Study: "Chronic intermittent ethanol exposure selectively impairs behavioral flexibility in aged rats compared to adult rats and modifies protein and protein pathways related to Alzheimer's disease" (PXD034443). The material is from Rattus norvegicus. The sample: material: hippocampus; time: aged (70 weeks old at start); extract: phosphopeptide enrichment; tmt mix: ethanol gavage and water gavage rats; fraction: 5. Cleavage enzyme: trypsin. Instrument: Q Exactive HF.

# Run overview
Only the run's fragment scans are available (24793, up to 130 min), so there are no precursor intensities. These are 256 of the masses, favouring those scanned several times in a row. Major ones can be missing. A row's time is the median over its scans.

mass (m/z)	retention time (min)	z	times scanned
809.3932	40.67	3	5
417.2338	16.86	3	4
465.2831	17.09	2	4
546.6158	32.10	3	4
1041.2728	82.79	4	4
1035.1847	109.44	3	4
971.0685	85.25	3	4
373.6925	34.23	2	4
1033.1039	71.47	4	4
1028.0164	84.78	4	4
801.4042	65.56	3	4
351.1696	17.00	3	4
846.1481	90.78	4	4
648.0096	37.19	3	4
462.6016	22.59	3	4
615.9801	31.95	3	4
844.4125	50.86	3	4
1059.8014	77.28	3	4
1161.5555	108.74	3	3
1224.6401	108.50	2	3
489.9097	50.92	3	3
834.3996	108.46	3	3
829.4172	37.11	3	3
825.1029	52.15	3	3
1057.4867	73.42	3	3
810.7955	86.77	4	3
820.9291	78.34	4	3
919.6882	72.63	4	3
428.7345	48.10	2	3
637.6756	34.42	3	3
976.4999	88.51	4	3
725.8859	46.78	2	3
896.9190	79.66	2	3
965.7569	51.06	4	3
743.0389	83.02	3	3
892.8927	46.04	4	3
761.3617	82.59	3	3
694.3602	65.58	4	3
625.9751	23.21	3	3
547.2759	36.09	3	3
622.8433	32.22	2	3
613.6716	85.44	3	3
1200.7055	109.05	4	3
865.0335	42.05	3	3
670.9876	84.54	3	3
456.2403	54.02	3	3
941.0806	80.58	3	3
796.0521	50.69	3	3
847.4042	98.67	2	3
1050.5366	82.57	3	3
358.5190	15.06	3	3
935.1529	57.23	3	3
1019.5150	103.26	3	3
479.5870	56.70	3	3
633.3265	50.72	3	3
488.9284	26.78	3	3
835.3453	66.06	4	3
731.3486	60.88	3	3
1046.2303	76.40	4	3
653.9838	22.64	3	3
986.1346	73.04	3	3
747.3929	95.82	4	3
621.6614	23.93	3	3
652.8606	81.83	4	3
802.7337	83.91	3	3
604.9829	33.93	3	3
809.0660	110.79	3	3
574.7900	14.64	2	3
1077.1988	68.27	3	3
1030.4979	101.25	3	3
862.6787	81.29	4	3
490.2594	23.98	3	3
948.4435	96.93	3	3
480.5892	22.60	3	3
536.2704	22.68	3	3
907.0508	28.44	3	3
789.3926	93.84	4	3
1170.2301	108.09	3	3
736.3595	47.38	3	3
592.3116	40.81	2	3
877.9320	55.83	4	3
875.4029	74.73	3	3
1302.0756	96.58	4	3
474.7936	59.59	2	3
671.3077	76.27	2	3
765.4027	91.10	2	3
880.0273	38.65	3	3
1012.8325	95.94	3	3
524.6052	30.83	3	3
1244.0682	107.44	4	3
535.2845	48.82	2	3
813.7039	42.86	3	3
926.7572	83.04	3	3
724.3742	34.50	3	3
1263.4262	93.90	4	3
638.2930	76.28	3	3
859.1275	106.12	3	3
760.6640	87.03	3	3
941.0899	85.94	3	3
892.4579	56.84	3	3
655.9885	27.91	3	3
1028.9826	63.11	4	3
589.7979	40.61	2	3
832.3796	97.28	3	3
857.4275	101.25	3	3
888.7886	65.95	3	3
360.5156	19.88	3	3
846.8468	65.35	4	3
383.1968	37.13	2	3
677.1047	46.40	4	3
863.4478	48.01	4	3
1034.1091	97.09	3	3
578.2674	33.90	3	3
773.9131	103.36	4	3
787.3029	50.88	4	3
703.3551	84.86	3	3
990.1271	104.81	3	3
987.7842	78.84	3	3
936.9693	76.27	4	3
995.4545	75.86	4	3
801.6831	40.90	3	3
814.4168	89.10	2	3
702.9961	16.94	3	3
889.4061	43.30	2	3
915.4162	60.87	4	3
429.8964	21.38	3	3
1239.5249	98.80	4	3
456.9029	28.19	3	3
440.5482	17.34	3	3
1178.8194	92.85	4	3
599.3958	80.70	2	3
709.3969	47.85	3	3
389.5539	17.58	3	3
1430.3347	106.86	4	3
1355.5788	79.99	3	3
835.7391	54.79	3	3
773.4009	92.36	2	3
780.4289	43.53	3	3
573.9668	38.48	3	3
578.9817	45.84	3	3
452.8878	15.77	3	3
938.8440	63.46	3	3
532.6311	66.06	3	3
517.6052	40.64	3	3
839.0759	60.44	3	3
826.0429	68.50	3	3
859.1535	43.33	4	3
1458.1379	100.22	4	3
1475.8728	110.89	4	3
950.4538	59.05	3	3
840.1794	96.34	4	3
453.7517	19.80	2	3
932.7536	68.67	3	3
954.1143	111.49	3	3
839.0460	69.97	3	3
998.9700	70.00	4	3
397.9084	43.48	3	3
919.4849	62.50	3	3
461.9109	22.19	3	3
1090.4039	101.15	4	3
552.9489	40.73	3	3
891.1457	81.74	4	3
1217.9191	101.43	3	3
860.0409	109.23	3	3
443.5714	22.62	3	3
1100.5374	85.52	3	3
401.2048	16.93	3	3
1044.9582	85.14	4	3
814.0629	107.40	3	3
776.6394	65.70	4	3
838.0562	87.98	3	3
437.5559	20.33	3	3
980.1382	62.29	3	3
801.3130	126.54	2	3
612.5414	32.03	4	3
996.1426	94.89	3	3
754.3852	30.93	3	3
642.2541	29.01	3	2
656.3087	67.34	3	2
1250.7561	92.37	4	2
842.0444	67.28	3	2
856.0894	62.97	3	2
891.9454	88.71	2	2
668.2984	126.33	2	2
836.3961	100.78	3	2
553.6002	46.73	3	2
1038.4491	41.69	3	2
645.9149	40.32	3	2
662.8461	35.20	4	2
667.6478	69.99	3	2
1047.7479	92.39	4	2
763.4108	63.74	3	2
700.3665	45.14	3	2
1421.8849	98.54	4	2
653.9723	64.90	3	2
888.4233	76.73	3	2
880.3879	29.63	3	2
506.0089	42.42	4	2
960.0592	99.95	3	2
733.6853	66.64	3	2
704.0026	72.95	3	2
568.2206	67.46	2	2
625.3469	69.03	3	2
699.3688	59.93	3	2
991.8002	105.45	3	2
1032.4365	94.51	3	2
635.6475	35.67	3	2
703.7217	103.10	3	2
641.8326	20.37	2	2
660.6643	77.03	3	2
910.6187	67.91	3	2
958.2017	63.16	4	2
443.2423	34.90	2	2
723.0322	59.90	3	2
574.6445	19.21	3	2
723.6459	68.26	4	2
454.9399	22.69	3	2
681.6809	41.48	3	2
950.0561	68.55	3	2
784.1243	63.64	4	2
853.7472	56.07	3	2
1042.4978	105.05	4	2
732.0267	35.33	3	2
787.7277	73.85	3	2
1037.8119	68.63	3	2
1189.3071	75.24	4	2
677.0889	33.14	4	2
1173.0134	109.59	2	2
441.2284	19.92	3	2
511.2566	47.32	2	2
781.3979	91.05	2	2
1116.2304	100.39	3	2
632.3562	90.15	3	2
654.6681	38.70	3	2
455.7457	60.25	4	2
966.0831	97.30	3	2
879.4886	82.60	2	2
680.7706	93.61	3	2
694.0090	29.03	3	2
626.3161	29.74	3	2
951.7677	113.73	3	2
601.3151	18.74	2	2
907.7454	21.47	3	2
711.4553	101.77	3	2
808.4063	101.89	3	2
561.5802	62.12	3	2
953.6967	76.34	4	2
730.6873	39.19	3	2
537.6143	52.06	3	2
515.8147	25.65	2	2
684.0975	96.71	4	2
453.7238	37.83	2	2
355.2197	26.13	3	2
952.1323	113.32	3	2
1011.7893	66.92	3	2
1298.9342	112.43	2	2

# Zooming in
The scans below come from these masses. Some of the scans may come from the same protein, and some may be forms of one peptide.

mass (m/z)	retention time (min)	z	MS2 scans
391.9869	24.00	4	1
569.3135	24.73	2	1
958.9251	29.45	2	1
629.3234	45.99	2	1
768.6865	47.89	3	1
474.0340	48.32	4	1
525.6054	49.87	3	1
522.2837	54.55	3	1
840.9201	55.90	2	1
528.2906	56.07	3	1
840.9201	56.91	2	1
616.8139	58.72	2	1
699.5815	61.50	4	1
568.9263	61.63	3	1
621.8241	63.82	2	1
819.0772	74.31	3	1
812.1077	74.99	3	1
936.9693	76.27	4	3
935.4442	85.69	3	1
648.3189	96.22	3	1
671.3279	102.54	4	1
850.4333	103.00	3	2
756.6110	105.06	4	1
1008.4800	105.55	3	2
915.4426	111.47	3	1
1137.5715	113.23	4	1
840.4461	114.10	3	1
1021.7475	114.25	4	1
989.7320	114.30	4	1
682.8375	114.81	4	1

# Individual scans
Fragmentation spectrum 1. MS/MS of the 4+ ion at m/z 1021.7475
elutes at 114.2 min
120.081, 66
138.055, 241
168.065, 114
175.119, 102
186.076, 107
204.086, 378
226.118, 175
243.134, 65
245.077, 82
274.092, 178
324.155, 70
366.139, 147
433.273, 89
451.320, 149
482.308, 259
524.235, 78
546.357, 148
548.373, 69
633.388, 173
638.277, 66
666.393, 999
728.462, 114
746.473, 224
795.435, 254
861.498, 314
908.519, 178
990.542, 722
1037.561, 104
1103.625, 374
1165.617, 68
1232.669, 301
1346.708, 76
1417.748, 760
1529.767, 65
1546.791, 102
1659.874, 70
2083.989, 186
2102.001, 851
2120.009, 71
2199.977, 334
Shortlist: {"(+304.21)-QISIDELENAELPQPPEAENS(+79.97)TEQELEPSPPLR": 0.65, "(+304.21)-QISIDELENAELPQPPEAENST(+79.97)EQELEPSPPLR": 0.35}
Positional isomers that this scan does not fully resolve.
Peak identities, assuming the first: {"175.119": "y1", "482.308": "y4", "666.393": "y6", "795.435": "y7", "908.519": "y8", "1037.561": "y9", "1165.617": "y10", "2199.977": "y19", "433.273": "b1", "546.357": "b2", "633.388": "b3", "746.473": "b4", "861.498": "b5", "990.542": "b6", "1103.625": "b7", "1232.669": "b8", "1346.708": "b9", "1417.748": "b10", "1546.791": "b11", "1659.874": "b12", "2102.001": "y19-H3PO4", "728.462": "b4-H2O", "1529.767": "b11-NH3", "226.118": "internal-PQ", "243.134": "internal-EL", "245.077": "internal-DE", "324.155": "internal-PPE", "524.235": "internal-PPEAE", "638.277": "internal-PPEAEN"}

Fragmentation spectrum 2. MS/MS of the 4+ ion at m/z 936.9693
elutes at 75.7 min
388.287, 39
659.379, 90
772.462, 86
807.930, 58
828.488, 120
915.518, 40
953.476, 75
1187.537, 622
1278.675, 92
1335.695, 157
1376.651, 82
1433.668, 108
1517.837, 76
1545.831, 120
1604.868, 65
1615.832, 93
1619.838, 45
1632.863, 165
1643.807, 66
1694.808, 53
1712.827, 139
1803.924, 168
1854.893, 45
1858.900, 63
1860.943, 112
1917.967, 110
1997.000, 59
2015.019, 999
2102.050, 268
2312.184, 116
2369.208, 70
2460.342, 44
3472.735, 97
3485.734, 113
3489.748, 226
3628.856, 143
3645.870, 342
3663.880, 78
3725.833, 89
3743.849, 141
Shortlist: {"(+304.21)-RES(+79.97)LTSFGNGPLSPGGPSK(+304.21)PGGGGGGPGSGSTSR": 0.85}
Peak identities: {"1187.537": "y15", "1619.838": "y16", "1803.924": "y18", "1860.943": "y19", "1917.967": "y20", "2015.019": "y21", "2102.050": "y22", "2312.184": "y24", "2369.208": "y25", "1376.651": "b9", "1433.668": "b10", "1643.807": "b12", "1997.000": "y21-H2O", "659.379": "b3-H3PO4", "772.462": "b4-H3PO4", "953.476": "b5-H2O", "1278.675": "b9-H3PO4", "1335.695": "b10-H3PO4", "1545.831": "b12-H3PO4", "1632.863": "b13-H3PO4", "1712.827": "b13-H2O", "2460.342": "b19-H3PO4", "3472.735": "b33-H3PO4", "828.488": "internal-PGGPSK(+304.21)"}

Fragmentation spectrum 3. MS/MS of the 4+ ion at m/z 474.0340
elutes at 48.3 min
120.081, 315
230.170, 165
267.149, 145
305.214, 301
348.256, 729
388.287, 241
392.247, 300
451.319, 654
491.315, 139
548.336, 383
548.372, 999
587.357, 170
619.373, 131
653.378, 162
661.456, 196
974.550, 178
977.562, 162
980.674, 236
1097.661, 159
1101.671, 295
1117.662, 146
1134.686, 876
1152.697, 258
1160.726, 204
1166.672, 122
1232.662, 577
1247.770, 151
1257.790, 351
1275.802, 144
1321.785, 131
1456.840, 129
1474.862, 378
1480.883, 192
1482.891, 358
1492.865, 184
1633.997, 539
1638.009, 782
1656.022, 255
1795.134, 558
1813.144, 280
Shortlist: {"(+304.21)-RGS(+79.97)K(+304.21)DLPK(+304.21)": 0.99}
Peak identities: {"451.319": "y1", "548.372": "y2", "661.456": "y3", "1232.662": "b5", "587.357": "b3-H3PO4", "1134.686": "b5-H3PO4", "1247.770": "b6-H3PO4", "305.214": "tag ion"}

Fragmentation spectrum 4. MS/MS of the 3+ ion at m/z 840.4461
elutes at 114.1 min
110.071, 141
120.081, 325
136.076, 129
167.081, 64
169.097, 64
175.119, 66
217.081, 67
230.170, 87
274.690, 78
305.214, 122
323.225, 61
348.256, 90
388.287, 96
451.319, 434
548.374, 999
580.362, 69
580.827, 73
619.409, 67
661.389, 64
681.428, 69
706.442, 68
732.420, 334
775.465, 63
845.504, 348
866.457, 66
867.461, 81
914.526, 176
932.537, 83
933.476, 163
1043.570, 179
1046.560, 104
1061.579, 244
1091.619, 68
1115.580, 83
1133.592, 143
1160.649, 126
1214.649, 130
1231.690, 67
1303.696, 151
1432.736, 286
Shortlist: {"(+304.21)-VEQALSEVASSLQS(+79.97)SAPK(+304.21)": 0.75, "(+304.21)-VEQALSEVASS(+79.97)LQSSAPK(+304.21)": 0.10, "(+304.21)-VEQALSEVAS(+79.97)SLQSSAPK(+304.21)": 0.05, "(+304.21)-VEQALSEVASSLQSS(+79.97)APK(+304.21)": 0.05}
Positional isomers that this scan does not fully resolve.
Peak identities, assuming the first: {"451.319": "y1", "548.374": "y2", "274.690": "y2 2+", "619.409": "y3", "706.442": "y4", "661.389": "b3", "732.420": "b4", "845.504": "b5", "932.537": "b6", "1061.579": "b7", "1160.649": "b8", "1231.690": "b9", "775.465": "y5-H3PO4", "914.526": "b6-H2O", "1043.570": "b7-H2O", "1214.649": "b9-NH3", "169.097": "internal-AP", "217.081": "internal-SE", "305.214": "tag ion"}

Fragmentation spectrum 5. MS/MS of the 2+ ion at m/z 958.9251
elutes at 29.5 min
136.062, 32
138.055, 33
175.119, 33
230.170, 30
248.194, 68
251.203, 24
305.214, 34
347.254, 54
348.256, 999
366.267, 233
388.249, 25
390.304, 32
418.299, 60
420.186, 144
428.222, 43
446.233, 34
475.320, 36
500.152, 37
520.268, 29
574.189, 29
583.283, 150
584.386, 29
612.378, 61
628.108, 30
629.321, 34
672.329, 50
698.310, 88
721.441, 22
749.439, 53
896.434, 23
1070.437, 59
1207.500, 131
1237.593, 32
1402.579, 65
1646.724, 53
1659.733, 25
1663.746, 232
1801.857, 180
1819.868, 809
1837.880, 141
Shortlist: {"(+304.21)-IGHHS(+79.97)TSDDSSAYR": 0.40, "(+304.21)-IGHHSTS(+79.97)DDSSAYR": 0.35, "(+304.21)-IGHHST(+79.97)SDDSSAYR": 0.20}
Positional isomers that this scan does not fully resolve.
Peak identities, assuming the first: {"175.119": "y1", "583.283": "y5", "698.310": "y6", "418.299": "b1", "475.320": "b2", "612.378": "b3", "749.439": "b4", "1070.437": "y10-H3PO4", "1207.500": "y11-H3PO4", "390.304": "a1", "584.386": "a3", "721.441": "a4", "305.214": "tag ion"}

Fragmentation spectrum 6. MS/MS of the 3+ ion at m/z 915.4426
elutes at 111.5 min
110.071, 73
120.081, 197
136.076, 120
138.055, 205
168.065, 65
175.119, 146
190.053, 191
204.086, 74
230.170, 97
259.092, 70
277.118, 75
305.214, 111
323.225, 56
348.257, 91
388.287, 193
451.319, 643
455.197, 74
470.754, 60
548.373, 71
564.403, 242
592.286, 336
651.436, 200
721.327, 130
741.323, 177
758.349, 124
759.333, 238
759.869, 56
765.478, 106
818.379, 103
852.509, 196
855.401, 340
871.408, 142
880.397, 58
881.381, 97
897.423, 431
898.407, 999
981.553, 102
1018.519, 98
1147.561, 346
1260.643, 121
Shortlist: {"(+42.01)-M(+15.99)ES(+79.97)PTK(+304.21)EIEEFESNSLK(+304.21)": 0.90, "(+42.01)-M(+15.99)ESPT(+79.97)K(+304.21)EIEEFESNSLK(+304.21)": 0.10}
Positional isomers that this scan does not fully resolve.
Peak identities, assuming the first: {"451.319": "y1", "564.403": "y2", "651.436": "y3", "765.478": "y4", "852.509": "y5", "981.553": "y6", "190.053": "b1", "1018.519": "b6-H3PO4", "1147.561": "b7-H3PO4", "1260.643": "b8-H3PO4", "759.869": "b10-H3PO4 2+", "120.081": "immonium F", "305.214": "tag ion"}

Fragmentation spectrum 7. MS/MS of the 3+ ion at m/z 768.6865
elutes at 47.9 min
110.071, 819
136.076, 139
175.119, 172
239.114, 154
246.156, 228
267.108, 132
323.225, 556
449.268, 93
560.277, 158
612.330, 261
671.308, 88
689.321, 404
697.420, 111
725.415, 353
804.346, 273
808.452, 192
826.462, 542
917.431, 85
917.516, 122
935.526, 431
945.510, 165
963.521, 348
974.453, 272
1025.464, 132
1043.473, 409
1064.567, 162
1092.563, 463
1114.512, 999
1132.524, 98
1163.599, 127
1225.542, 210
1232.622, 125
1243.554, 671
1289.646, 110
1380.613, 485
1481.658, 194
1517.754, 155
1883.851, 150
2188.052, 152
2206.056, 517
Shortlist: {"(+304.21)-GSYLTHEAS(+79.97)GLDEQGEAR": 0.99}
Peak identities: {"175.119": "y1", "246.156": "y2", "560.277": "y5", "689.321": "y6", "804.346": "y7", "917.431": "y8", "974.453": "y9", "449.268": "b2", "612.330": "b3", "725.415": "b4", "826.462": "b5", "963.521": "b6", "1092.563": "b7", "1163.599": "b8", "671.308": "y6-H2O", "1043.473": "y10-H3PO4", "1114.512": "y11-H3PO4", "1243.554": "y12-H3PO4", "1380.613": "y13-H3PO4", "1481.658": "y14-H3PO4", "808.452": "b5-H2O", "945.510": "b6-H2O", "1232.622": "b9-H3PO4", "1289.646": "b10-H3PO4", "1517.754": "b12-H3PO4", "697.420": "a4", "935.526": "a6", "1064.567": "a7", "239.114": "internal-TH", "267.108": "internal-HE", "110.071": "immonium H", "136.076": "immonium Y"}

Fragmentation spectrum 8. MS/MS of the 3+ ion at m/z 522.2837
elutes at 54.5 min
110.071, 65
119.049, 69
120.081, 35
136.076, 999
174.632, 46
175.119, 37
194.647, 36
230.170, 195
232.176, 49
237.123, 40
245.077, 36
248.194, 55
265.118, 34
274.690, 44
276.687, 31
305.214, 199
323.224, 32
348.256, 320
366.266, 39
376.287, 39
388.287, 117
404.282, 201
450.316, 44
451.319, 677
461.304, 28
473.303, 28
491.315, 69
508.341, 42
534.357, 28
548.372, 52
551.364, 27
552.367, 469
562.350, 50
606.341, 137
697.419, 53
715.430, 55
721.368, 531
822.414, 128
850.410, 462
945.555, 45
Shortlist: {"(+304.21)-VSDDEYTK(+304.21)": 0.99}
Peak identities: {"451.319": "y1", "552.367": "y2", "276.687": "y2 2+", "715.430": "y3", "404.282": "b1", "491.315": "b2", "606.341": "b3", "721.368": "b4", "850.410": "b5", "534.357": "y2-H2O", "697.419": "y3-H2O", "473.303": "b2-H2O", "376.287": "a1", "822.414": "a5", "237.123": "internal-YT-CO", "245.077": "internal-DE", "265.118": "internal-YT", "136.076": "immonium Y", "305.214": "tag ion"}

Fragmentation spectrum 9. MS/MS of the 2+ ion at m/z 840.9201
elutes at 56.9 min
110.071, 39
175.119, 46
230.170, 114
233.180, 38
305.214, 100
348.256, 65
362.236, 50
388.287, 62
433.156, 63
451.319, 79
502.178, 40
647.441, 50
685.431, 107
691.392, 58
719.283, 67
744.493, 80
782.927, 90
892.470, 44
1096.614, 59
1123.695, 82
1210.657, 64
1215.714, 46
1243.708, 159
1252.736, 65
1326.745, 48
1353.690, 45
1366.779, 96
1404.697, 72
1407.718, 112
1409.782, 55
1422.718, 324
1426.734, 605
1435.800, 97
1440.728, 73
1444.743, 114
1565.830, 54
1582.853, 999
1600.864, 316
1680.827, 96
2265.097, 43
Shortlist: {"(+304.21)-GLSEK(+304.21)ENS(+79.97)E": 0.90}
Peak identities: {"362.236": "b1", "691.392": "b4", "1123.695": "b5", "1252.736": "b6", "1366.779": "b7", "892.470": "y5-H3PO4", "1435.800": "b8-H3PO4", "1680.827": "p", "305.214": "tag ion"}

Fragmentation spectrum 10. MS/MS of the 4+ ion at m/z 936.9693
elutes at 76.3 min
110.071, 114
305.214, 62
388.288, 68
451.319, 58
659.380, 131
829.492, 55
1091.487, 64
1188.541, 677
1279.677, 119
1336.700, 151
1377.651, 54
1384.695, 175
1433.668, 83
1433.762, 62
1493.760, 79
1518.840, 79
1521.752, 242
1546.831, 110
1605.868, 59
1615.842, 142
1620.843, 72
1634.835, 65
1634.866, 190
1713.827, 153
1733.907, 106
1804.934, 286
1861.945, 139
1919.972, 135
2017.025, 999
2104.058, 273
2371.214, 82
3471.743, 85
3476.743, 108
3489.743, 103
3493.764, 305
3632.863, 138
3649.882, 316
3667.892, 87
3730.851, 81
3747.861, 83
Shortlist: {"(+304.21)-RESLTSFGNGPLS(+79.97)PGGPSK(+304.21)PGGGGGGPGSGSTSR": 0.10, "(+304.21)-RESLTSFGNGPLSPGGPSK(+304.21)PGGGGGGPGS(+79.97)GSTSR": 0.10, "(+304.21)-RESLTSFGNGPLSPGGPSK(+304.21)PGGGGGGPGSGS(+79.97)TSR": 0.10, "(+304.21)-RESLTSFGNGPLSPGGPSK(+304.21)PGGGGGGPGSGSTS(+79.97)R": 0.05}
Positional isomers that this scan does not fully resolve.
Peak identities, assuming the first: {"1279.677": "b19 2+", "659.380": "b3-H2O", "1336.700": "b10-NH3", "1433.762": "b11-NH3", "1546.831": "b12-NH3", "1713.827": "b13-NH3", "305.214": "tag ion"}

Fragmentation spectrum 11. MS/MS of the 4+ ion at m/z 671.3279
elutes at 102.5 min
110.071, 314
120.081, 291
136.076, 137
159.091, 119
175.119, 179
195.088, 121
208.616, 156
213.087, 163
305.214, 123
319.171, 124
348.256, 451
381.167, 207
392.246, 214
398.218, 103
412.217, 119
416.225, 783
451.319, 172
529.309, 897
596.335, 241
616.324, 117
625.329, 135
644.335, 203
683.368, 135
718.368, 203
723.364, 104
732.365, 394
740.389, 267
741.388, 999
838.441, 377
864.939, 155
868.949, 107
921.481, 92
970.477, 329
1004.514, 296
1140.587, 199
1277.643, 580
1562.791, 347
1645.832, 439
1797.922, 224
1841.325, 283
Shortlist: {"(+304.21)-SFGSGTELGHWVTT(+79.97)PPDIPGSR": 0.95}
Peak identities: {"175.119": "y1", "319.171": "y3", "416.225": "y4", "208.616": "y4 2+", "529.309": "y5", "644.335": "y6", "741.388": "y7", "838.441": "y8", "392.246": "b1", "596.335": "b3", "683.368": "b4", "740.389": "b5", "970.477": "b7", "1140.587": "b9", "1277.643": "b10", "732.365": "b11 2+", "1562.791": "b12", "398.218": "y4-H2O", "921.481": "y9-H3PO4", "1645.832": "b13-H2O", "195.088": "internal-GH", "213.087": "internal-PD", "381.167": "internal-GHW", "110.071": "immonium H", "120.081": "immonium F", "159.091": "immonium W", "305.214": "tag ion"}

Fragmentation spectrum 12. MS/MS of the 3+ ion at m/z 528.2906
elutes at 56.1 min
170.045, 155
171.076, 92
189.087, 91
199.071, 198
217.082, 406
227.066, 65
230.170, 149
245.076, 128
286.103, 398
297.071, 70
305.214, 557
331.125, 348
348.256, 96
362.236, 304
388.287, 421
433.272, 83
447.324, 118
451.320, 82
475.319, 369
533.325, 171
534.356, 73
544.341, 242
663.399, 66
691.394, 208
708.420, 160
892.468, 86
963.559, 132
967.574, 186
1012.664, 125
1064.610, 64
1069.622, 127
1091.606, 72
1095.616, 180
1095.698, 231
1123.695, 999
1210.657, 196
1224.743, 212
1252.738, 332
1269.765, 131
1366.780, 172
Relative to scan 9, this peptide measures about 97.98 Da lighter. Recurring here: that scan's b1, b4, b5, b6 and b7.
Shortlist: {"(+304.21)-GLSEK(+304.21)ENS(-18.01)E": 0.65, "(+304.21)-GLSEK(+304.21)ENSE(-18.01)": 0.20}
Positional isomers that this scan does not fully resolve.
Peak identities, assuming the first: {"217.082": "y2", "331.125": "y3", "892.468": "y5", "362.236": "b1", "475.319": "b2", "691.394": "b4", "1123.695": "b5", "1252.738": "b6", "1366.780": "b7", "199.071": "y2-H2O", "544.341": "b3-H2O", "447.324": "a2", "534.356": "a3", "663.399": "a4", "1095.698": "a5", "1224.743": "a6", "305.214": "tag ion"}

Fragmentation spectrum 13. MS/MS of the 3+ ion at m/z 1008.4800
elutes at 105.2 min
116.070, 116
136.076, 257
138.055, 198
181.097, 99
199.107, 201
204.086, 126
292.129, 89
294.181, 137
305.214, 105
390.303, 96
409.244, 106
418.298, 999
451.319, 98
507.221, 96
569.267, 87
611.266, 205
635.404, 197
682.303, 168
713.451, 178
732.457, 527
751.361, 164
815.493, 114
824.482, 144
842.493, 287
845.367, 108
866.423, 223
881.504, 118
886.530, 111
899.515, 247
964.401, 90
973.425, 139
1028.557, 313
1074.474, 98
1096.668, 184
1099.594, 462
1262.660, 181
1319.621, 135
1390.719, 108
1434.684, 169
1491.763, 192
Shortlist: {"(+304.21)-LPPTEGEAYQTPGAGQGTPESSGPLT(+79.97)P": 0.95}
Peak identities: {"116.070": "y1", "507.221": "y4", "964.401": "y9", "418.298": "b1", "713.451": "b4", "842.493": "b5", "899.515": "b6", "1028.557": "b7", "1099.594": "b8", "1262.660": "b9", "1390.719": "b10", "1491.763": "b11", "199.107": "y2-H3PO4", "409.244": "y4-H3PO4", "866.423": "y9-H3PO4", "1434.684": "y16-H3PO4", "824.482": "b5-H2O", "881.504": "b6-H2O", "390.303": "a1", "292.129": "internal-YQ", "611.266": "internal-PPTEGE", "136.076": "immonium Y", "305.214": "tag ion"}

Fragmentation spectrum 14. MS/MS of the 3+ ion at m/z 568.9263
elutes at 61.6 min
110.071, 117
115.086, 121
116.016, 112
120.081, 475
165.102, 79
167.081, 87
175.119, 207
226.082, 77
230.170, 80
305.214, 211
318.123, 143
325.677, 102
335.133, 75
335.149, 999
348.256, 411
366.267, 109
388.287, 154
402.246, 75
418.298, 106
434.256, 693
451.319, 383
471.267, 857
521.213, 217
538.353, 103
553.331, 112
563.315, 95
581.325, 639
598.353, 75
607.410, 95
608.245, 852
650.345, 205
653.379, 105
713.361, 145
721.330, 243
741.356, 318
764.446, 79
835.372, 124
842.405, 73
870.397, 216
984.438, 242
Shortlist: {"(+304.21)-EFC(+57.02)ENLSADC(+57.02)R": 0.99}
Peak identities: {"175.119": "y1", "335.149": "y2", "521.213": "y4", "608.245": "y5", "721.330": "y6", "835.372": "y7", "434.256": "b1", "581.325": "b2", "741.356": "b3", "870.397": "b4", "984.438": "b5", "318.123": "y2-NH3", "563.315": "b2-H2O", "553.331": "a2", "713.361": "a3", "842.405": "a4", "120.081": "immonium F", "305.214": "tag ion"}

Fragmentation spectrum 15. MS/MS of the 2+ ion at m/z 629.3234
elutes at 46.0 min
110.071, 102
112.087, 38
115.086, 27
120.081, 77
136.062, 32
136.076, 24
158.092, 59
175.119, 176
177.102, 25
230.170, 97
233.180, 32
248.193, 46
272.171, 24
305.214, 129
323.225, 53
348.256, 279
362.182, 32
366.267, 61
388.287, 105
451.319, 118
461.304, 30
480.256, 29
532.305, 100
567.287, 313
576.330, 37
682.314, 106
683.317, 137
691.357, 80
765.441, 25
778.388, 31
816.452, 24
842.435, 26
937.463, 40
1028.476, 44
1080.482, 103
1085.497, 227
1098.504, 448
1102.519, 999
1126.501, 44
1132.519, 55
Shortlist: {"(+304.21)-GVDDSTGFR": 0.99}
Peak identities: {"175.119": "y1", "480.256": "y4", "567.287": "y5", "682.314": "y6", "461.304": "b2", "576.330": "b3", "691.357": "b4", "778.388": "b5", "158.092": "y1-NH3", "362.182": "y3-NH3", "112.087": "immonium R-NH3", "120.081": "immonium F", "305.214": "tag ion"}

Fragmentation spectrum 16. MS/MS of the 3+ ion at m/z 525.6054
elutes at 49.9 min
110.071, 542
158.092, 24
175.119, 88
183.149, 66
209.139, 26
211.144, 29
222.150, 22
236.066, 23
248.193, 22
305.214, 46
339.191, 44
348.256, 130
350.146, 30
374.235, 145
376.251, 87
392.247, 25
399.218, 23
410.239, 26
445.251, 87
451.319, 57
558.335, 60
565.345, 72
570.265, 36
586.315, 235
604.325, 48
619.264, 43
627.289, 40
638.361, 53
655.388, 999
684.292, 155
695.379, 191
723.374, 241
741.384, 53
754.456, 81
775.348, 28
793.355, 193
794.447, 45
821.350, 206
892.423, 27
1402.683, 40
Shortlist: {"(+304.21)-S(+79.97)PDHVPIAQAR": 0.99}
Peak identities: {"175.119": "y1", "445.251": "y4", "558.335": "y5", "655.388": "y6", "754.456": "y7", "684.292": "b3", "821.350": "b4", "158.092": "y1-NH3", "638.361": "y6-NH3", "586.315": "b3-H3PO4", "723.374": "b4-H3PO4", "793.355": "a4", "183.149": "internal-PI-CO", "211.144": "internal-PI", "350.146": "internal-PDH", "410.239": "internal-PIAQ", "110.071": "immonium H", "305.214": "tag ion"}

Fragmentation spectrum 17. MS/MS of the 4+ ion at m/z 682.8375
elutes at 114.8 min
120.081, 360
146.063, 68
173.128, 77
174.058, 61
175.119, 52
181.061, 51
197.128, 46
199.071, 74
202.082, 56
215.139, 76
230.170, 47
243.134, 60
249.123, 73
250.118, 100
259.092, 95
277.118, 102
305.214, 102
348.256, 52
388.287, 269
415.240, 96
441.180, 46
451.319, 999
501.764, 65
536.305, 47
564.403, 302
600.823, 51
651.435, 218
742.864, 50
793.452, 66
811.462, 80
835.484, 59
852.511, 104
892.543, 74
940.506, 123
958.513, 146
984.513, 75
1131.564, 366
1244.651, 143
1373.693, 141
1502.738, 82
Relative to scan 6, this peptide measures about 15.99 Da lighter. Recurring here: that scan's y1, y2, y3 and y5.
Shortlist: {"(+42.01)-MES(+79.97)PTK(+304.21)EIEEFESNSLK(+304.21)": 0.85, "(+42.01)-MESPT(+79.97)K(+304.21)EIEEFESNSLK(+304.21)": 0.10}
Positional isomers that this scan does not fully resolve.
Peak identities, assuming the first: {"451.319": "y1", "564.403": "y2", "651.435": "y3", "852.511": "y5", "174.058": "b1", "835.484": "y5-NH3", "501.764": "b6-H3PO4 2+", "1131.564": "b7-H3PO4", "1244.651": "b8-H3PO4", "1373.693": "b9-H3PO4", "1502.738": "b10-H3PO4", "146.063": "a1", "202.082": "internal-SN", "215.139": "internal-EI-CO", "243.134": "internal-EI", "249.123": "internal-EF-CO", "259.092": "internal-EE", "277.118": "internal-EF", "120.081": "immonium F", "305.214": "tag ion"}

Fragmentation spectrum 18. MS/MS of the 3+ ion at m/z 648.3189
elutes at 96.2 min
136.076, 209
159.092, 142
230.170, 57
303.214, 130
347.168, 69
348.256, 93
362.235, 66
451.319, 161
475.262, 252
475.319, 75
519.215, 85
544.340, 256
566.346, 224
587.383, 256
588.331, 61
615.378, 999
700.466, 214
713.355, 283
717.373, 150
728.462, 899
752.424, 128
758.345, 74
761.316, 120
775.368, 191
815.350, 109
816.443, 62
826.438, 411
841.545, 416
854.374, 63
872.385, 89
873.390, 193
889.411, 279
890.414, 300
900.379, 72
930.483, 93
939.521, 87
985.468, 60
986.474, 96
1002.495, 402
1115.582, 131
Shortlist: {"(+304.21)-S(+79.97)VDEVNYWDK(+304.21)": 0.99}
Peak identities: {"451.319": "y1", "566.346": "y2", "752.424": "y3", "815.350": "b4", "588.331": "b3-H3PO4", "717.373": "b4-H3PO4", "816.443": "b5-H3PO4", "930.483": "b6-H3PO4", "136.076": "immonium Y", "159.092": "immonium W"}

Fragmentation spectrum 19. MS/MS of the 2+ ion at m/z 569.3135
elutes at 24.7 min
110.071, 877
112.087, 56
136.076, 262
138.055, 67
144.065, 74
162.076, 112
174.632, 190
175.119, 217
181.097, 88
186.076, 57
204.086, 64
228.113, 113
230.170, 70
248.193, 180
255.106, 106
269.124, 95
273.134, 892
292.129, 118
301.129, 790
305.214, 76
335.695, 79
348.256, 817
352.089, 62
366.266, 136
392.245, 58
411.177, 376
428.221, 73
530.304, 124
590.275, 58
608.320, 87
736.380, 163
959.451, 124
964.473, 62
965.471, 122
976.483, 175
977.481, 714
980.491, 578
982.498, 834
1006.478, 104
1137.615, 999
Shortlist: {"(+304.21)-SSEQLNR": 0.90}
Peak identities: {"175.119": "y1", "530.304": "y4", "392.245": "b1", "608.320": "b3", "736.380": "b4", "1137.615": "p", "112.087": "immonium R-NH3", "305.214": "tag ion"}

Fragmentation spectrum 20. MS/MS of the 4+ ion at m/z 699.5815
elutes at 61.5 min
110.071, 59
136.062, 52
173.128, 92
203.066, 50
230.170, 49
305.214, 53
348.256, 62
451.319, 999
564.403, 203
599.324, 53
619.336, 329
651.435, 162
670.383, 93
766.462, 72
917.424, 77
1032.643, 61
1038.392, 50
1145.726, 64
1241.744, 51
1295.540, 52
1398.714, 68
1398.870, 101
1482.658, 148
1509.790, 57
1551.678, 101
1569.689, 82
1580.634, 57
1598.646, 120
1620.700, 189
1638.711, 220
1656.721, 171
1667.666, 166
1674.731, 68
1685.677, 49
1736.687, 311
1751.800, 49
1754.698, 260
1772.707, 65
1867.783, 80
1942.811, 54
Shortlist: {"(+304.21)-ASSS(+79.97)PPC(+57.02)SHSSESSLGSDSIK(+304.21)": 0.60, "(+304.21)-ASS(+79.97)SPPC(+57.02)SHSSESSLGSDSIK(+304.21)": 0.20, "(+304.21)-AS(+79.97)SSPPC(+57.02)SHSSESSLGSDSIK(+304.21)": 0.10}
Positional isomers that this scan does not fully resolve.
Peak identities, assuming the first: {"451.319": "y1", "564.403": "y2", "651.435": "y3", "766.462": "y4", "1295.540": "b9", "1598.646": "b12", "1685.677": "b13", "1772.707": "b14", "1942.811": "b16", "619.336": "b4-H3PO4", "1580.634": "b12-H2O", "1667.666": "b13-H2O", "1674.731": "b14-H3PO4", "1754.698": "b14-H2O", "1867.783": "b15-H2O", "348.256": "a1", "203.066": "internal-SD", "110.071": "immonium H", "305.214": "tag ion"}

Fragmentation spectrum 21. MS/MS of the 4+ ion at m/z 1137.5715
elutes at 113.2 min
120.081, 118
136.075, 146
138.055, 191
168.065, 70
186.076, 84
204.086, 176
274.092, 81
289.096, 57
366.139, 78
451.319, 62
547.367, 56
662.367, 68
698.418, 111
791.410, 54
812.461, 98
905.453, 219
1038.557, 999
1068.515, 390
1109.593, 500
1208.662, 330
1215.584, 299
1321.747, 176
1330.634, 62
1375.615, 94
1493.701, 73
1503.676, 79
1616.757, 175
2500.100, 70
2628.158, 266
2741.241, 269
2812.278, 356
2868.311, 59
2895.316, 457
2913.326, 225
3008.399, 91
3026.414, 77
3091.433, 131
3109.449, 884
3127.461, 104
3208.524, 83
Shortlist: {"(+304.21)-LEDEGGYFC(+57.02)QLYTEDTHHQIATLTVLVAPENPVVEVR": 0.99}
Peak identities: {"698.418": "y6", "812.461": "y7", "1038.557": "y9", "1109.593": "y10", "1208.662": "y11", "1321.747": "y12", "662.367": "b3", "791.410": "b4", "905.453": "b6", "1068.515": "b7", "1215.584": "b8", "1375.615": "b9", "1503.676": "b10", "1616.757": "b11", "2500.100": "b18", "2628.158": "b19", "2741.241": "b20", "2812.278": "b21", "2913.326": "b22", "3026.414": "b23", "3127.461": "b24", "2895.316": "b22-H2O", "3008.399": "b23-H2O", "3109.449": "b24-H2O", "3208.524": "b25-H2O", "289.096": "internal-C(+57.02)Q", "120.081": "immonium F", "136.075": "immonium Y"}

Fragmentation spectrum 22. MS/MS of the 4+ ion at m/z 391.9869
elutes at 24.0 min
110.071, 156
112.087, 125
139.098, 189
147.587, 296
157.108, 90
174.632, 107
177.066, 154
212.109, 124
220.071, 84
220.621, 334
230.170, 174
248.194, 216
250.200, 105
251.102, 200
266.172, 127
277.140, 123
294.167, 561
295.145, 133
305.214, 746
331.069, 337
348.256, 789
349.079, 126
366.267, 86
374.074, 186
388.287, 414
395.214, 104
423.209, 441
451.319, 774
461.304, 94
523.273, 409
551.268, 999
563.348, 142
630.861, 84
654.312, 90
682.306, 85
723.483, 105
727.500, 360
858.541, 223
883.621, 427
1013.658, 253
Shortlist: {"RHEQMK(+304.21)K(+304.21)": 0.98}
Peak identities: {"451.319": "y1", "883.621": "y2", "294.167": "b2", "147.587": "b2 2+", "423.209": "b3", "212.109": "b3 2+", "551.268": "b4", "682.306": "b5", "563.348": "y4-NH3 2+", "277.140": "b2-NH3", "266.172": "a2", "395.214": "a3", "523.273": "a4", "654.312": "a5", "110.071": "immonium H", "112.087": "immonium R-NH3", "305.214": "tag ion"}

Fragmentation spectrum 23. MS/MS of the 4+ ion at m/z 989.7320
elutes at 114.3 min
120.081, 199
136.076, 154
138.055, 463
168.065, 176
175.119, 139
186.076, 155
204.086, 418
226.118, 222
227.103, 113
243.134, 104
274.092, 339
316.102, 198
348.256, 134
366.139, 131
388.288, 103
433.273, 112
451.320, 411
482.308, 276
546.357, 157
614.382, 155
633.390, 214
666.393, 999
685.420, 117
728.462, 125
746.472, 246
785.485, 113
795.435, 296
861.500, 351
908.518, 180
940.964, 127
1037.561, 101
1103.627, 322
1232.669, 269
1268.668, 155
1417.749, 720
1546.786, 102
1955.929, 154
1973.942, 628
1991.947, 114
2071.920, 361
Shortlist: {"(+304.21)-QISIDELENAELPQPPEAENS(+79.97)TEELEPSPPLR": 0.60, "(+304.21)-QISIDELENAELPQPPEAENST(+79.97)EELEPSPPLR": 0.35}
Positional isomers that this scan does not fully resolve.
Peak identities, assuming the first: {"175.119": "y1", "482.308": "y4", "666.393": "y6", "795.435": "y7", "908.518": "y8", "1037.561": "y9", "2071.920": "y18", "433.273": "b1", "546.357": "b2", "633.390": "b3", "746.472": "b4", "861.500": "b5", "1103.627": "b7", "1232.669": "b8", "1417.749": "b10", "1546.786": "b11", "1973.942": "y18-H3PO4", "728.462": "b4-H2O", "226.118": "internal-PQ", "227.103": "internal-PE", "243.134": "internal-EL"}

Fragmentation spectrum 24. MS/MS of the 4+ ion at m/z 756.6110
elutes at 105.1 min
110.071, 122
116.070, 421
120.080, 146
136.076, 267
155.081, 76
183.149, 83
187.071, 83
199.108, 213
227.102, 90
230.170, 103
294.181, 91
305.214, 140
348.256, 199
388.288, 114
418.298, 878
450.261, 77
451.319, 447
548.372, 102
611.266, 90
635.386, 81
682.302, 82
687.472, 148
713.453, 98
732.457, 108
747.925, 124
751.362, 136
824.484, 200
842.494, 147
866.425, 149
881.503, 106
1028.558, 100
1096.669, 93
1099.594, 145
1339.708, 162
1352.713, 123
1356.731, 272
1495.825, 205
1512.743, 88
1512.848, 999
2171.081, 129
Shortlist: {"(+304.21)-LPPTEGEAYQTPGAGQGTPESSGPLT(+79.97)P": 0.40, "(+304.21)-LPPTEGEAYQTPGAGQGTPESS(+79.97)GPLTP": 0.15, "(+304.21)-LPPTEGEAYQTPGAGQGTPES(+79.97)SGPLTP": 0.10, "(+304.21)-LPPTEGEAYQTPGAGQGT(+79.97)PESSGPLTP": 0.10}
Positional isomers that this scan does not fully resolve.
Peak identities, assuming the first: {"116.070": "y1", "418.298": "b1", "713.453": "b4", "842.494": "b5", "1028.558": "b7", "1099.594": "b8", "199.108": "y2-H3PO4", "866.425": "y9-H3PO4", "824.484": "b5-H2O", "881.503": "b6-H2O", "611.266": "internal-PPTEGE", "136.076": "immonium Y", "305.214": "tag ion"}

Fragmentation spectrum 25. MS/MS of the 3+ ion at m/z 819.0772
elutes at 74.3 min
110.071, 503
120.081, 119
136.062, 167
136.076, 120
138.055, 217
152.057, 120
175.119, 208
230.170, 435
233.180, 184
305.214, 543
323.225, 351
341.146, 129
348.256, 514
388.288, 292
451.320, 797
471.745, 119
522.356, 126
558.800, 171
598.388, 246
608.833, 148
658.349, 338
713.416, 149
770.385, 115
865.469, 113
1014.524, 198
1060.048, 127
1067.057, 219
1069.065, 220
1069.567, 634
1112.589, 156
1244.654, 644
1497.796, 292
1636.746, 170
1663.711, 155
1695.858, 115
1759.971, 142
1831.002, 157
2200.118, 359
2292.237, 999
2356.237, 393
Shortlist: {"(+304.21)-RPTQAEEQALS(+79.97)M(+15.99)DFK(+304.21)": 0.99}
Peak identities: {"451.320": "y1", "598.388": "y2", "713.416": "y3", "558.800": "b7 2+", "1244.654": "b8", "658.349": "b9 2+", "1497.796": "b11-H3PO4", "120.081": "immonium F", "305.214": "tag ion"}

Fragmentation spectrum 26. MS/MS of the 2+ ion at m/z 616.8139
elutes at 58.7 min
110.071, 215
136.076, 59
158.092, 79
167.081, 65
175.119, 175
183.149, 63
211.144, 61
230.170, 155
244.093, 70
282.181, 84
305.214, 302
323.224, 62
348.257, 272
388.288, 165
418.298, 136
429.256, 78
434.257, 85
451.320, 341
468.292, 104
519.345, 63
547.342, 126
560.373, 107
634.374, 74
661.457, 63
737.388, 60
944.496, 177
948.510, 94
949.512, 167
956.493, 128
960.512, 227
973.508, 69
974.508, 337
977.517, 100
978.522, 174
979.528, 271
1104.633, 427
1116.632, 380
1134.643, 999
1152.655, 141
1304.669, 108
Shortlist: {"(+304.21)-EISS(+79.97)SLGR": 0.45, "(+304.21)-EISSS(+79.97)LGR": 0.40}
Positional isomers that this scan does not fully resolve.
Peak identities, assuming the first: {"175.119": "y1", "434.257": "b1", "547.342": "b2", "634.374": "b3", "158.092": "y1-NH3", "519.345": "a2", "305.214": "tag ion"}

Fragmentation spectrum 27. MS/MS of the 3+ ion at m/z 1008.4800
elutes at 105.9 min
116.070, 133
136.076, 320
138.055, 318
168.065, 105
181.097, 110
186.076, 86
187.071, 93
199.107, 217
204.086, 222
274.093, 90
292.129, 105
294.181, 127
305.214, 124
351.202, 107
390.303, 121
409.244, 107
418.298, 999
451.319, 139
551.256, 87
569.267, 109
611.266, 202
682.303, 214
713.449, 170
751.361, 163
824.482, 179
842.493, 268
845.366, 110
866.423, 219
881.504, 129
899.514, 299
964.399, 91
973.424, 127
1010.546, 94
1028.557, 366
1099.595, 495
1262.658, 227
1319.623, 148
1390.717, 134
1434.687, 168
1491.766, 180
The same precursor as scan 13. Shared peaks include that scan's b6, b7, b8, b9, b10, b11, y1 and y9.
Shortlist: {"(+304.21)-LPPTEGEAYQTPGAGQGTPESSGPLT(+79.97)P": 0.65, "(+304.21)-LPPTEGEAYQTPGAGQGTPES(+79.97)SGPLTP": 0.15, "(+304.21)-LPPTEGEAYQTPGAGQGTPESS(+79.97)GPLTP": 0.15}
Positional isomers that this scan does not fully resolve.
Peak identities, assuming the first: {"116.070": "y1", "964.399": "y9", "418.298": "b1", "713.449": "b4", "842.493": "b5", "899.514": "b6", "1028.557": "b7", "1099.595": "b8", "1262.658": "b9", "1390.717": "b10", "1491.766": "b11", "199.107": "y2-H3PO4", "409.244": "y4-H3PO4", "866.423": "y9-H3PO4", "1434.687": "y16-H3PO4", "824.482": "b5-H2O", "881.504": "b6-H2O", "1010.546": "b7-H2O", "390.303": "a1", "187.071": "internal-EG", "292.129": "internal-YQ", "611.266": "internal-PPTEGE", "136.076": "immonium Y", "305.214": "tag ion"}

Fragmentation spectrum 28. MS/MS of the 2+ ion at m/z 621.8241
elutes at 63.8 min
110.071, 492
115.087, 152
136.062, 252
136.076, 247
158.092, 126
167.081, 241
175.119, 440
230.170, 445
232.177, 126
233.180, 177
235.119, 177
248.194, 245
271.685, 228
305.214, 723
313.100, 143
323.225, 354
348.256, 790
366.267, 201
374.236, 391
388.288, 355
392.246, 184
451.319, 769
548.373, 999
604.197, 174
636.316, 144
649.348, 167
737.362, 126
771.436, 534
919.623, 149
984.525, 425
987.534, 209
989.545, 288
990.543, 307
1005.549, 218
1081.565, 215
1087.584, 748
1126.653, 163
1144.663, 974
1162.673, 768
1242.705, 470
Shortlist: {"(+304.21)-S(+79.97)PEIISGR": 0.65}
Peak identities: {"175.119": "y1", "771.436": "y7", "158.092": "y1-NH3", "305.214": "tag ion"}

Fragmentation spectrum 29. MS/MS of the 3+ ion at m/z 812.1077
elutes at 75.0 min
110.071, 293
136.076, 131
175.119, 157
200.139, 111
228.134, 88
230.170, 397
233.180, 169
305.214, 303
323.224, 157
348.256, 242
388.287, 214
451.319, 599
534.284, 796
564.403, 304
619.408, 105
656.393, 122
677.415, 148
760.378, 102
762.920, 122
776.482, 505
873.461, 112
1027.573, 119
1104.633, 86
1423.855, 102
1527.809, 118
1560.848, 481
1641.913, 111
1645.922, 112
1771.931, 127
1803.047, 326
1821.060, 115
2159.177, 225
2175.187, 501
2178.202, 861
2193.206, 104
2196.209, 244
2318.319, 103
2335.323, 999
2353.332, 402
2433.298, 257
Shortlist: {"(+304.21)-NDPELGK(+304.21)ES(+79.97)PDLK(+304.21)": 0.99}
Peak identities: {"451.319": "y1", "564.403": "y2", "776.482": "y4", "534.284": "b2", "760.378": "b4", "873.461": "b5", "1803.047": "y11-H3PO4", "1560.848": "b9-H3PO4", "305.214": "tag ion"}

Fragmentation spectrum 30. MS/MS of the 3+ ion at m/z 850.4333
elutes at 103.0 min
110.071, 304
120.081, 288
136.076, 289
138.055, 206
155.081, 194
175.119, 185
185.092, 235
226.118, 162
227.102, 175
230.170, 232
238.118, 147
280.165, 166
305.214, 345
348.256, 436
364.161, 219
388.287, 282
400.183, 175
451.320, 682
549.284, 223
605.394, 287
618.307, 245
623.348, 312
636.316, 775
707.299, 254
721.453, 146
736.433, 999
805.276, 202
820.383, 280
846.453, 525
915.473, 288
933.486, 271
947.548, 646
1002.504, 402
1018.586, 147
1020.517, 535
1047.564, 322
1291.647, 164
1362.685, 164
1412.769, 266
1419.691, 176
Shortlist: {"(+304.21)-GGGFLPMT(+79.97)PM(+15.99)AAAPEGNVK(+304.21)": 0.85, "(+304.21)-GGGFLPM(+15.99)T(+79.97)PMAAAPEGNVK(+304.21)": 0.15}
Positional isomers that this scan does not fully resolve.
Peak identities, assuming the first: {"451.320": "y1", "721.453": "y4", "947.548": "y6", "1018.586": "y7", "623.348": "b4", "736.433": "b5", "1047.564": "b8-H3PO4", "1291.647": "b10-H3PO4", "1362.685": "b11-H3PO4", "400.183": "internal-EGNV", "120.081": "immonium F", "305.214": "tag ion"}

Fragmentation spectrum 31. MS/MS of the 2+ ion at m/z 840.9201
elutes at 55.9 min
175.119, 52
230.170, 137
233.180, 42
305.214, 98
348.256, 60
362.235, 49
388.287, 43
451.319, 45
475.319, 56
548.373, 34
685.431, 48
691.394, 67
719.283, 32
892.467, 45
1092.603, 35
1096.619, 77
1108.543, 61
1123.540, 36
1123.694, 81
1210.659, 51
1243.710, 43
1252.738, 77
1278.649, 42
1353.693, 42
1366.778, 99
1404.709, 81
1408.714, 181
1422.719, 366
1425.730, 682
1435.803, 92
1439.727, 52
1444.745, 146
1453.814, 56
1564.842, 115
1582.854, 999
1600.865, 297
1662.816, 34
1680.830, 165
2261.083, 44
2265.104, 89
The same precursor as scan 9. The peaks in common include scan 9's b1, b4, b5, b6 and b7.
Shortlist: {"(+304.21)-GLSEK(+304.21)ENS(+79.97)E": 0.90}
Peak identities: {"362.235": "b1", "475.319": "b2", "691.394": "b4", "1123.694": "b5", "1252.738": "b6", "1366.778": "b7", "892.467": "y5-H3PO4", "1108.543": "y7-H3PO4", "1435.803": "b8-H3PO4", "1680.830": "p", "305.214": "tag ion"}

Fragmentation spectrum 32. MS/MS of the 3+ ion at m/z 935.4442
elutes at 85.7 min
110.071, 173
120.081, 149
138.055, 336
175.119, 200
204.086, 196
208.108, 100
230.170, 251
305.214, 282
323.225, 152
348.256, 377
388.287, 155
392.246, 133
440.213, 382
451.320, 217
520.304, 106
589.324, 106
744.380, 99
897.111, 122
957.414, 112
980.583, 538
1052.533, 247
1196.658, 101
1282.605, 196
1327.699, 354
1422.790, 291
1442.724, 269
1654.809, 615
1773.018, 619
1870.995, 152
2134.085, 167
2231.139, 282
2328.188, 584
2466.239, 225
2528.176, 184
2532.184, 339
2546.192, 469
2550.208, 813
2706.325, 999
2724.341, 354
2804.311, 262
Shortlist: {"(+304.21)-SQS(+79.97)TTFNPDDMSEPEFK(+304.21)R": 0.65, "(+304.21)-SQST(+79.97)TFNPDDMSEPEFK(+304.21)R": 0.20, "(+304.21)-SQSTT(+79.97)FNPDDMSEPEFK(+304.21)R": 0.15}
Positional isomers that this scan does not fully resolve.
Peak identities, assuming the first: {"175.119": "y1", "980.583": "y5", "1196.658": "y7", "1327.699": "y8", "1442.724": "y9", "1654.809": "y11", "392.246": "b1", "520.304": "b2", "589.324": "b3-H3PO4", "1052.533": "b7-H3PO4", "2804.311": "p", "120.081": "immonium F", "305.214": "tag ion"}

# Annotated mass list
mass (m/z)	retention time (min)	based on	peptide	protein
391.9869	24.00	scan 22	RHEQMK(+304.21)K(+304.21)	Septin7
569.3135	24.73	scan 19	(+304.21)-SSEQLNR	Slc25a46
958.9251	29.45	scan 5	(+304.21)-IGHHS(+79.97)TSDDSSAYR (site uncertain)	Bckdha
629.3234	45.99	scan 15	(+304.21)-GVDDSTGFR	Pde2a
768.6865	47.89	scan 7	(+304.21)-GSYLTHEAS(+79.97)GLDEQGEAR	Cadm4
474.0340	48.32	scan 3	(+304.21)-RGS(+79.97)K(+304.21)DLPK(+304.21)	Mtcl3
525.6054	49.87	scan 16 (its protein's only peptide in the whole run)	(+304.21)-S(+79.97)PDHVPIAQAR	Deleted in lymphocytic leukemia, 7 (Predicted), isoform CRA_a (A6K6C7) (rests on one peptide)
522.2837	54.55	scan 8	(+304.21)-VSDDEYTK(+304.21)	Pde2a
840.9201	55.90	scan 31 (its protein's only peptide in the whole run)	(+304.21)-GLSEK(+304.21)ENS(+79.97)E	Syt3 (rests on one peptide)
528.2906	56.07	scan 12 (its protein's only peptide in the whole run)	(+304.21)-GLSEK(+304.21)ENS(-18.01)E (site uncertain)	Syt3 (rests on one peptide)
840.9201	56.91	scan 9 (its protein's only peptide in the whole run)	(+304.21)-GLSEK(+304.21)ENS(+79.97)E	Syt3 (rests on one peptide)
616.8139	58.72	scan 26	(+304.21)-EISS(+79.97)SLGR (site uncertain)	Akap6
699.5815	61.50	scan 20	(+304.21)-ASSS(+79.97)PPC(+57.02)SHSSESSLGSDSIK(+304.21) (site uncertain)	Akap6
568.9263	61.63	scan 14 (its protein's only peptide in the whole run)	(+304.21)-EFC(+57.02)ENLSADC(+57.02)R	Ppp2r1a (rests on one peptide)
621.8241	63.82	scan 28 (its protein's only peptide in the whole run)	(+304.21)-S(+79.97)PEIISGR (uncertain)	Mpc1, if the peptide is right (rests on one peptide)
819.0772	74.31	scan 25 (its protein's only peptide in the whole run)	(+304.21)-RPTQAEEQALS(+79.97)M(+15.99)DFK(+304.21)	Cyb561 (rests on one peptide)
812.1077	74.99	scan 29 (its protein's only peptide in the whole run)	(+304.21)-NDPELGK(+304.21)ES(+79.97)PDLK(+304.21)	Zfp638 (rests on one peptide)
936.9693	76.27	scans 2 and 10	(+304.21)-RES(+79.97)LTSFGNGPLSPGGPSK(+304.21)PGGGGGGPGSGSTSR	Itpr1
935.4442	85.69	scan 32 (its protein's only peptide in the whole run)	(+304.21)-SQS(+79.97)TTFNPDDMSEPEFK(+304.21)R (site uncertain)	Ppfibp1 (rests on one peptide)
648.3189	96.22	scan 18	(+304.21)-S(+79.97)VDEVNYWDK(+304.21)	Bckdha
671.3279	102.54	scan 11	(+304.21)-SFGSGTELGHWVTT(+79.97)PPDIPGSR	Slc25a46
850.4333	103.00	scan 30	(+304.21)-GGGFLPMT(+79.97)PM(+15.99)AAAPEGNVK(+304.21) (site uncertain)	Itpr1
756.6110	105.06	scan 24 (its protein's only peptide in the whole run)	(+304.21)-LPPTEGEAYQTPGAGQGTPESSGPLT(+79.97)P (only a guess)	Add2, if the peptide is right (rests on one peptide)
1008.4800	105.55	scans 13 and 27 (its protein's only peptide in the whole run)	(+304.21)-LPPTEGEAYQTPGAGQGTPESSGPLT(+79.97)P	Add2 (rests on one peptide)
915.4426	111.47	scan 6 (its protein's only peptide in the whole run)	(+42.01)-M(+15.99)ES(+79.97)PTK(+304.21)EIEEFESNSLK(+304.21) (site uncertain)	Pde1c (rests on one peptide)
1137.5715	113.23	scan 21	(+304.21)-LEDEGGYFC(+57.02)QLYTEDTHHQIATLTVLVAPENPVVEVR	Cadm4
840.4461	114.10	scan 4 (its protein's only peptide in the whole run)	(+304.21)-VEQALSEVASSLQS(+79.97)SAPK(+304.21) (site uncertain)	Ttc7b (rests on one peptide)
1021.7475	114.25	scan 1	(+304.21)-QISIDELENAELPQPPEAENS(+79.97)TEQELEPSPPLR (site uncertain)	Itpr1
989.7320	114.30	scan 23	(+304.21)-QISIDELENAELPQPPEAENS(+79.97)TEELEPSPPLR (site uncertain)	a variant or close relative of Itpr1
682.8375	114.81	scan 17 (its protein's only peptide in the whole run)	(+42.01)-MES(+79.97)PTK(+304.21)EIEEFESNSLK(+304.21) (site uncertain)	Pde1c (rests on one peptide)

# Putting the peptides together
- Scans 1, 2, 23 and 30: 4 peptides of Inositol 1,4,5-trisphosphate-gated calcium channel ITPR1 (Itpr1, P29994) or of its close relatives. Scan 10 may belong here too.
- Scans 5 and 18: 2 peptides of 2-oxoisovalerate dehydrogenase subunit alpha, mitochondrial (Bckdha, P11960). These scans cover residues 329-352 of its 441 residues.
- Scans 7 and 21: 2 peptides of Cell adhesion molecule 4 (Cadm4, Q1WIM1). These scans cover residues 96-132 and 353-370 of its 388 residues.
- Scans 8 and 15: 2 peptides of cGMP-dependent 3',5'-cyclic phosphodiesterase (Pde2a, Q01062). These scans cover residues 478-486 and 565-572 of its 928 residues.
- Scans 11 and 19: 2 peptides of Mitochondrial outer membrane protein SLC25A46 (Slc25a46, Q5EB62). These scans cover residues 32-53 and 93-99 of its 418 residues.
- Scans 20 and 26: 2 peptides of A-kinase anchor protein 6 (Akap6, Q9WVC7). These scans cover residues 476-483 and 571-591 of its 2314 residues.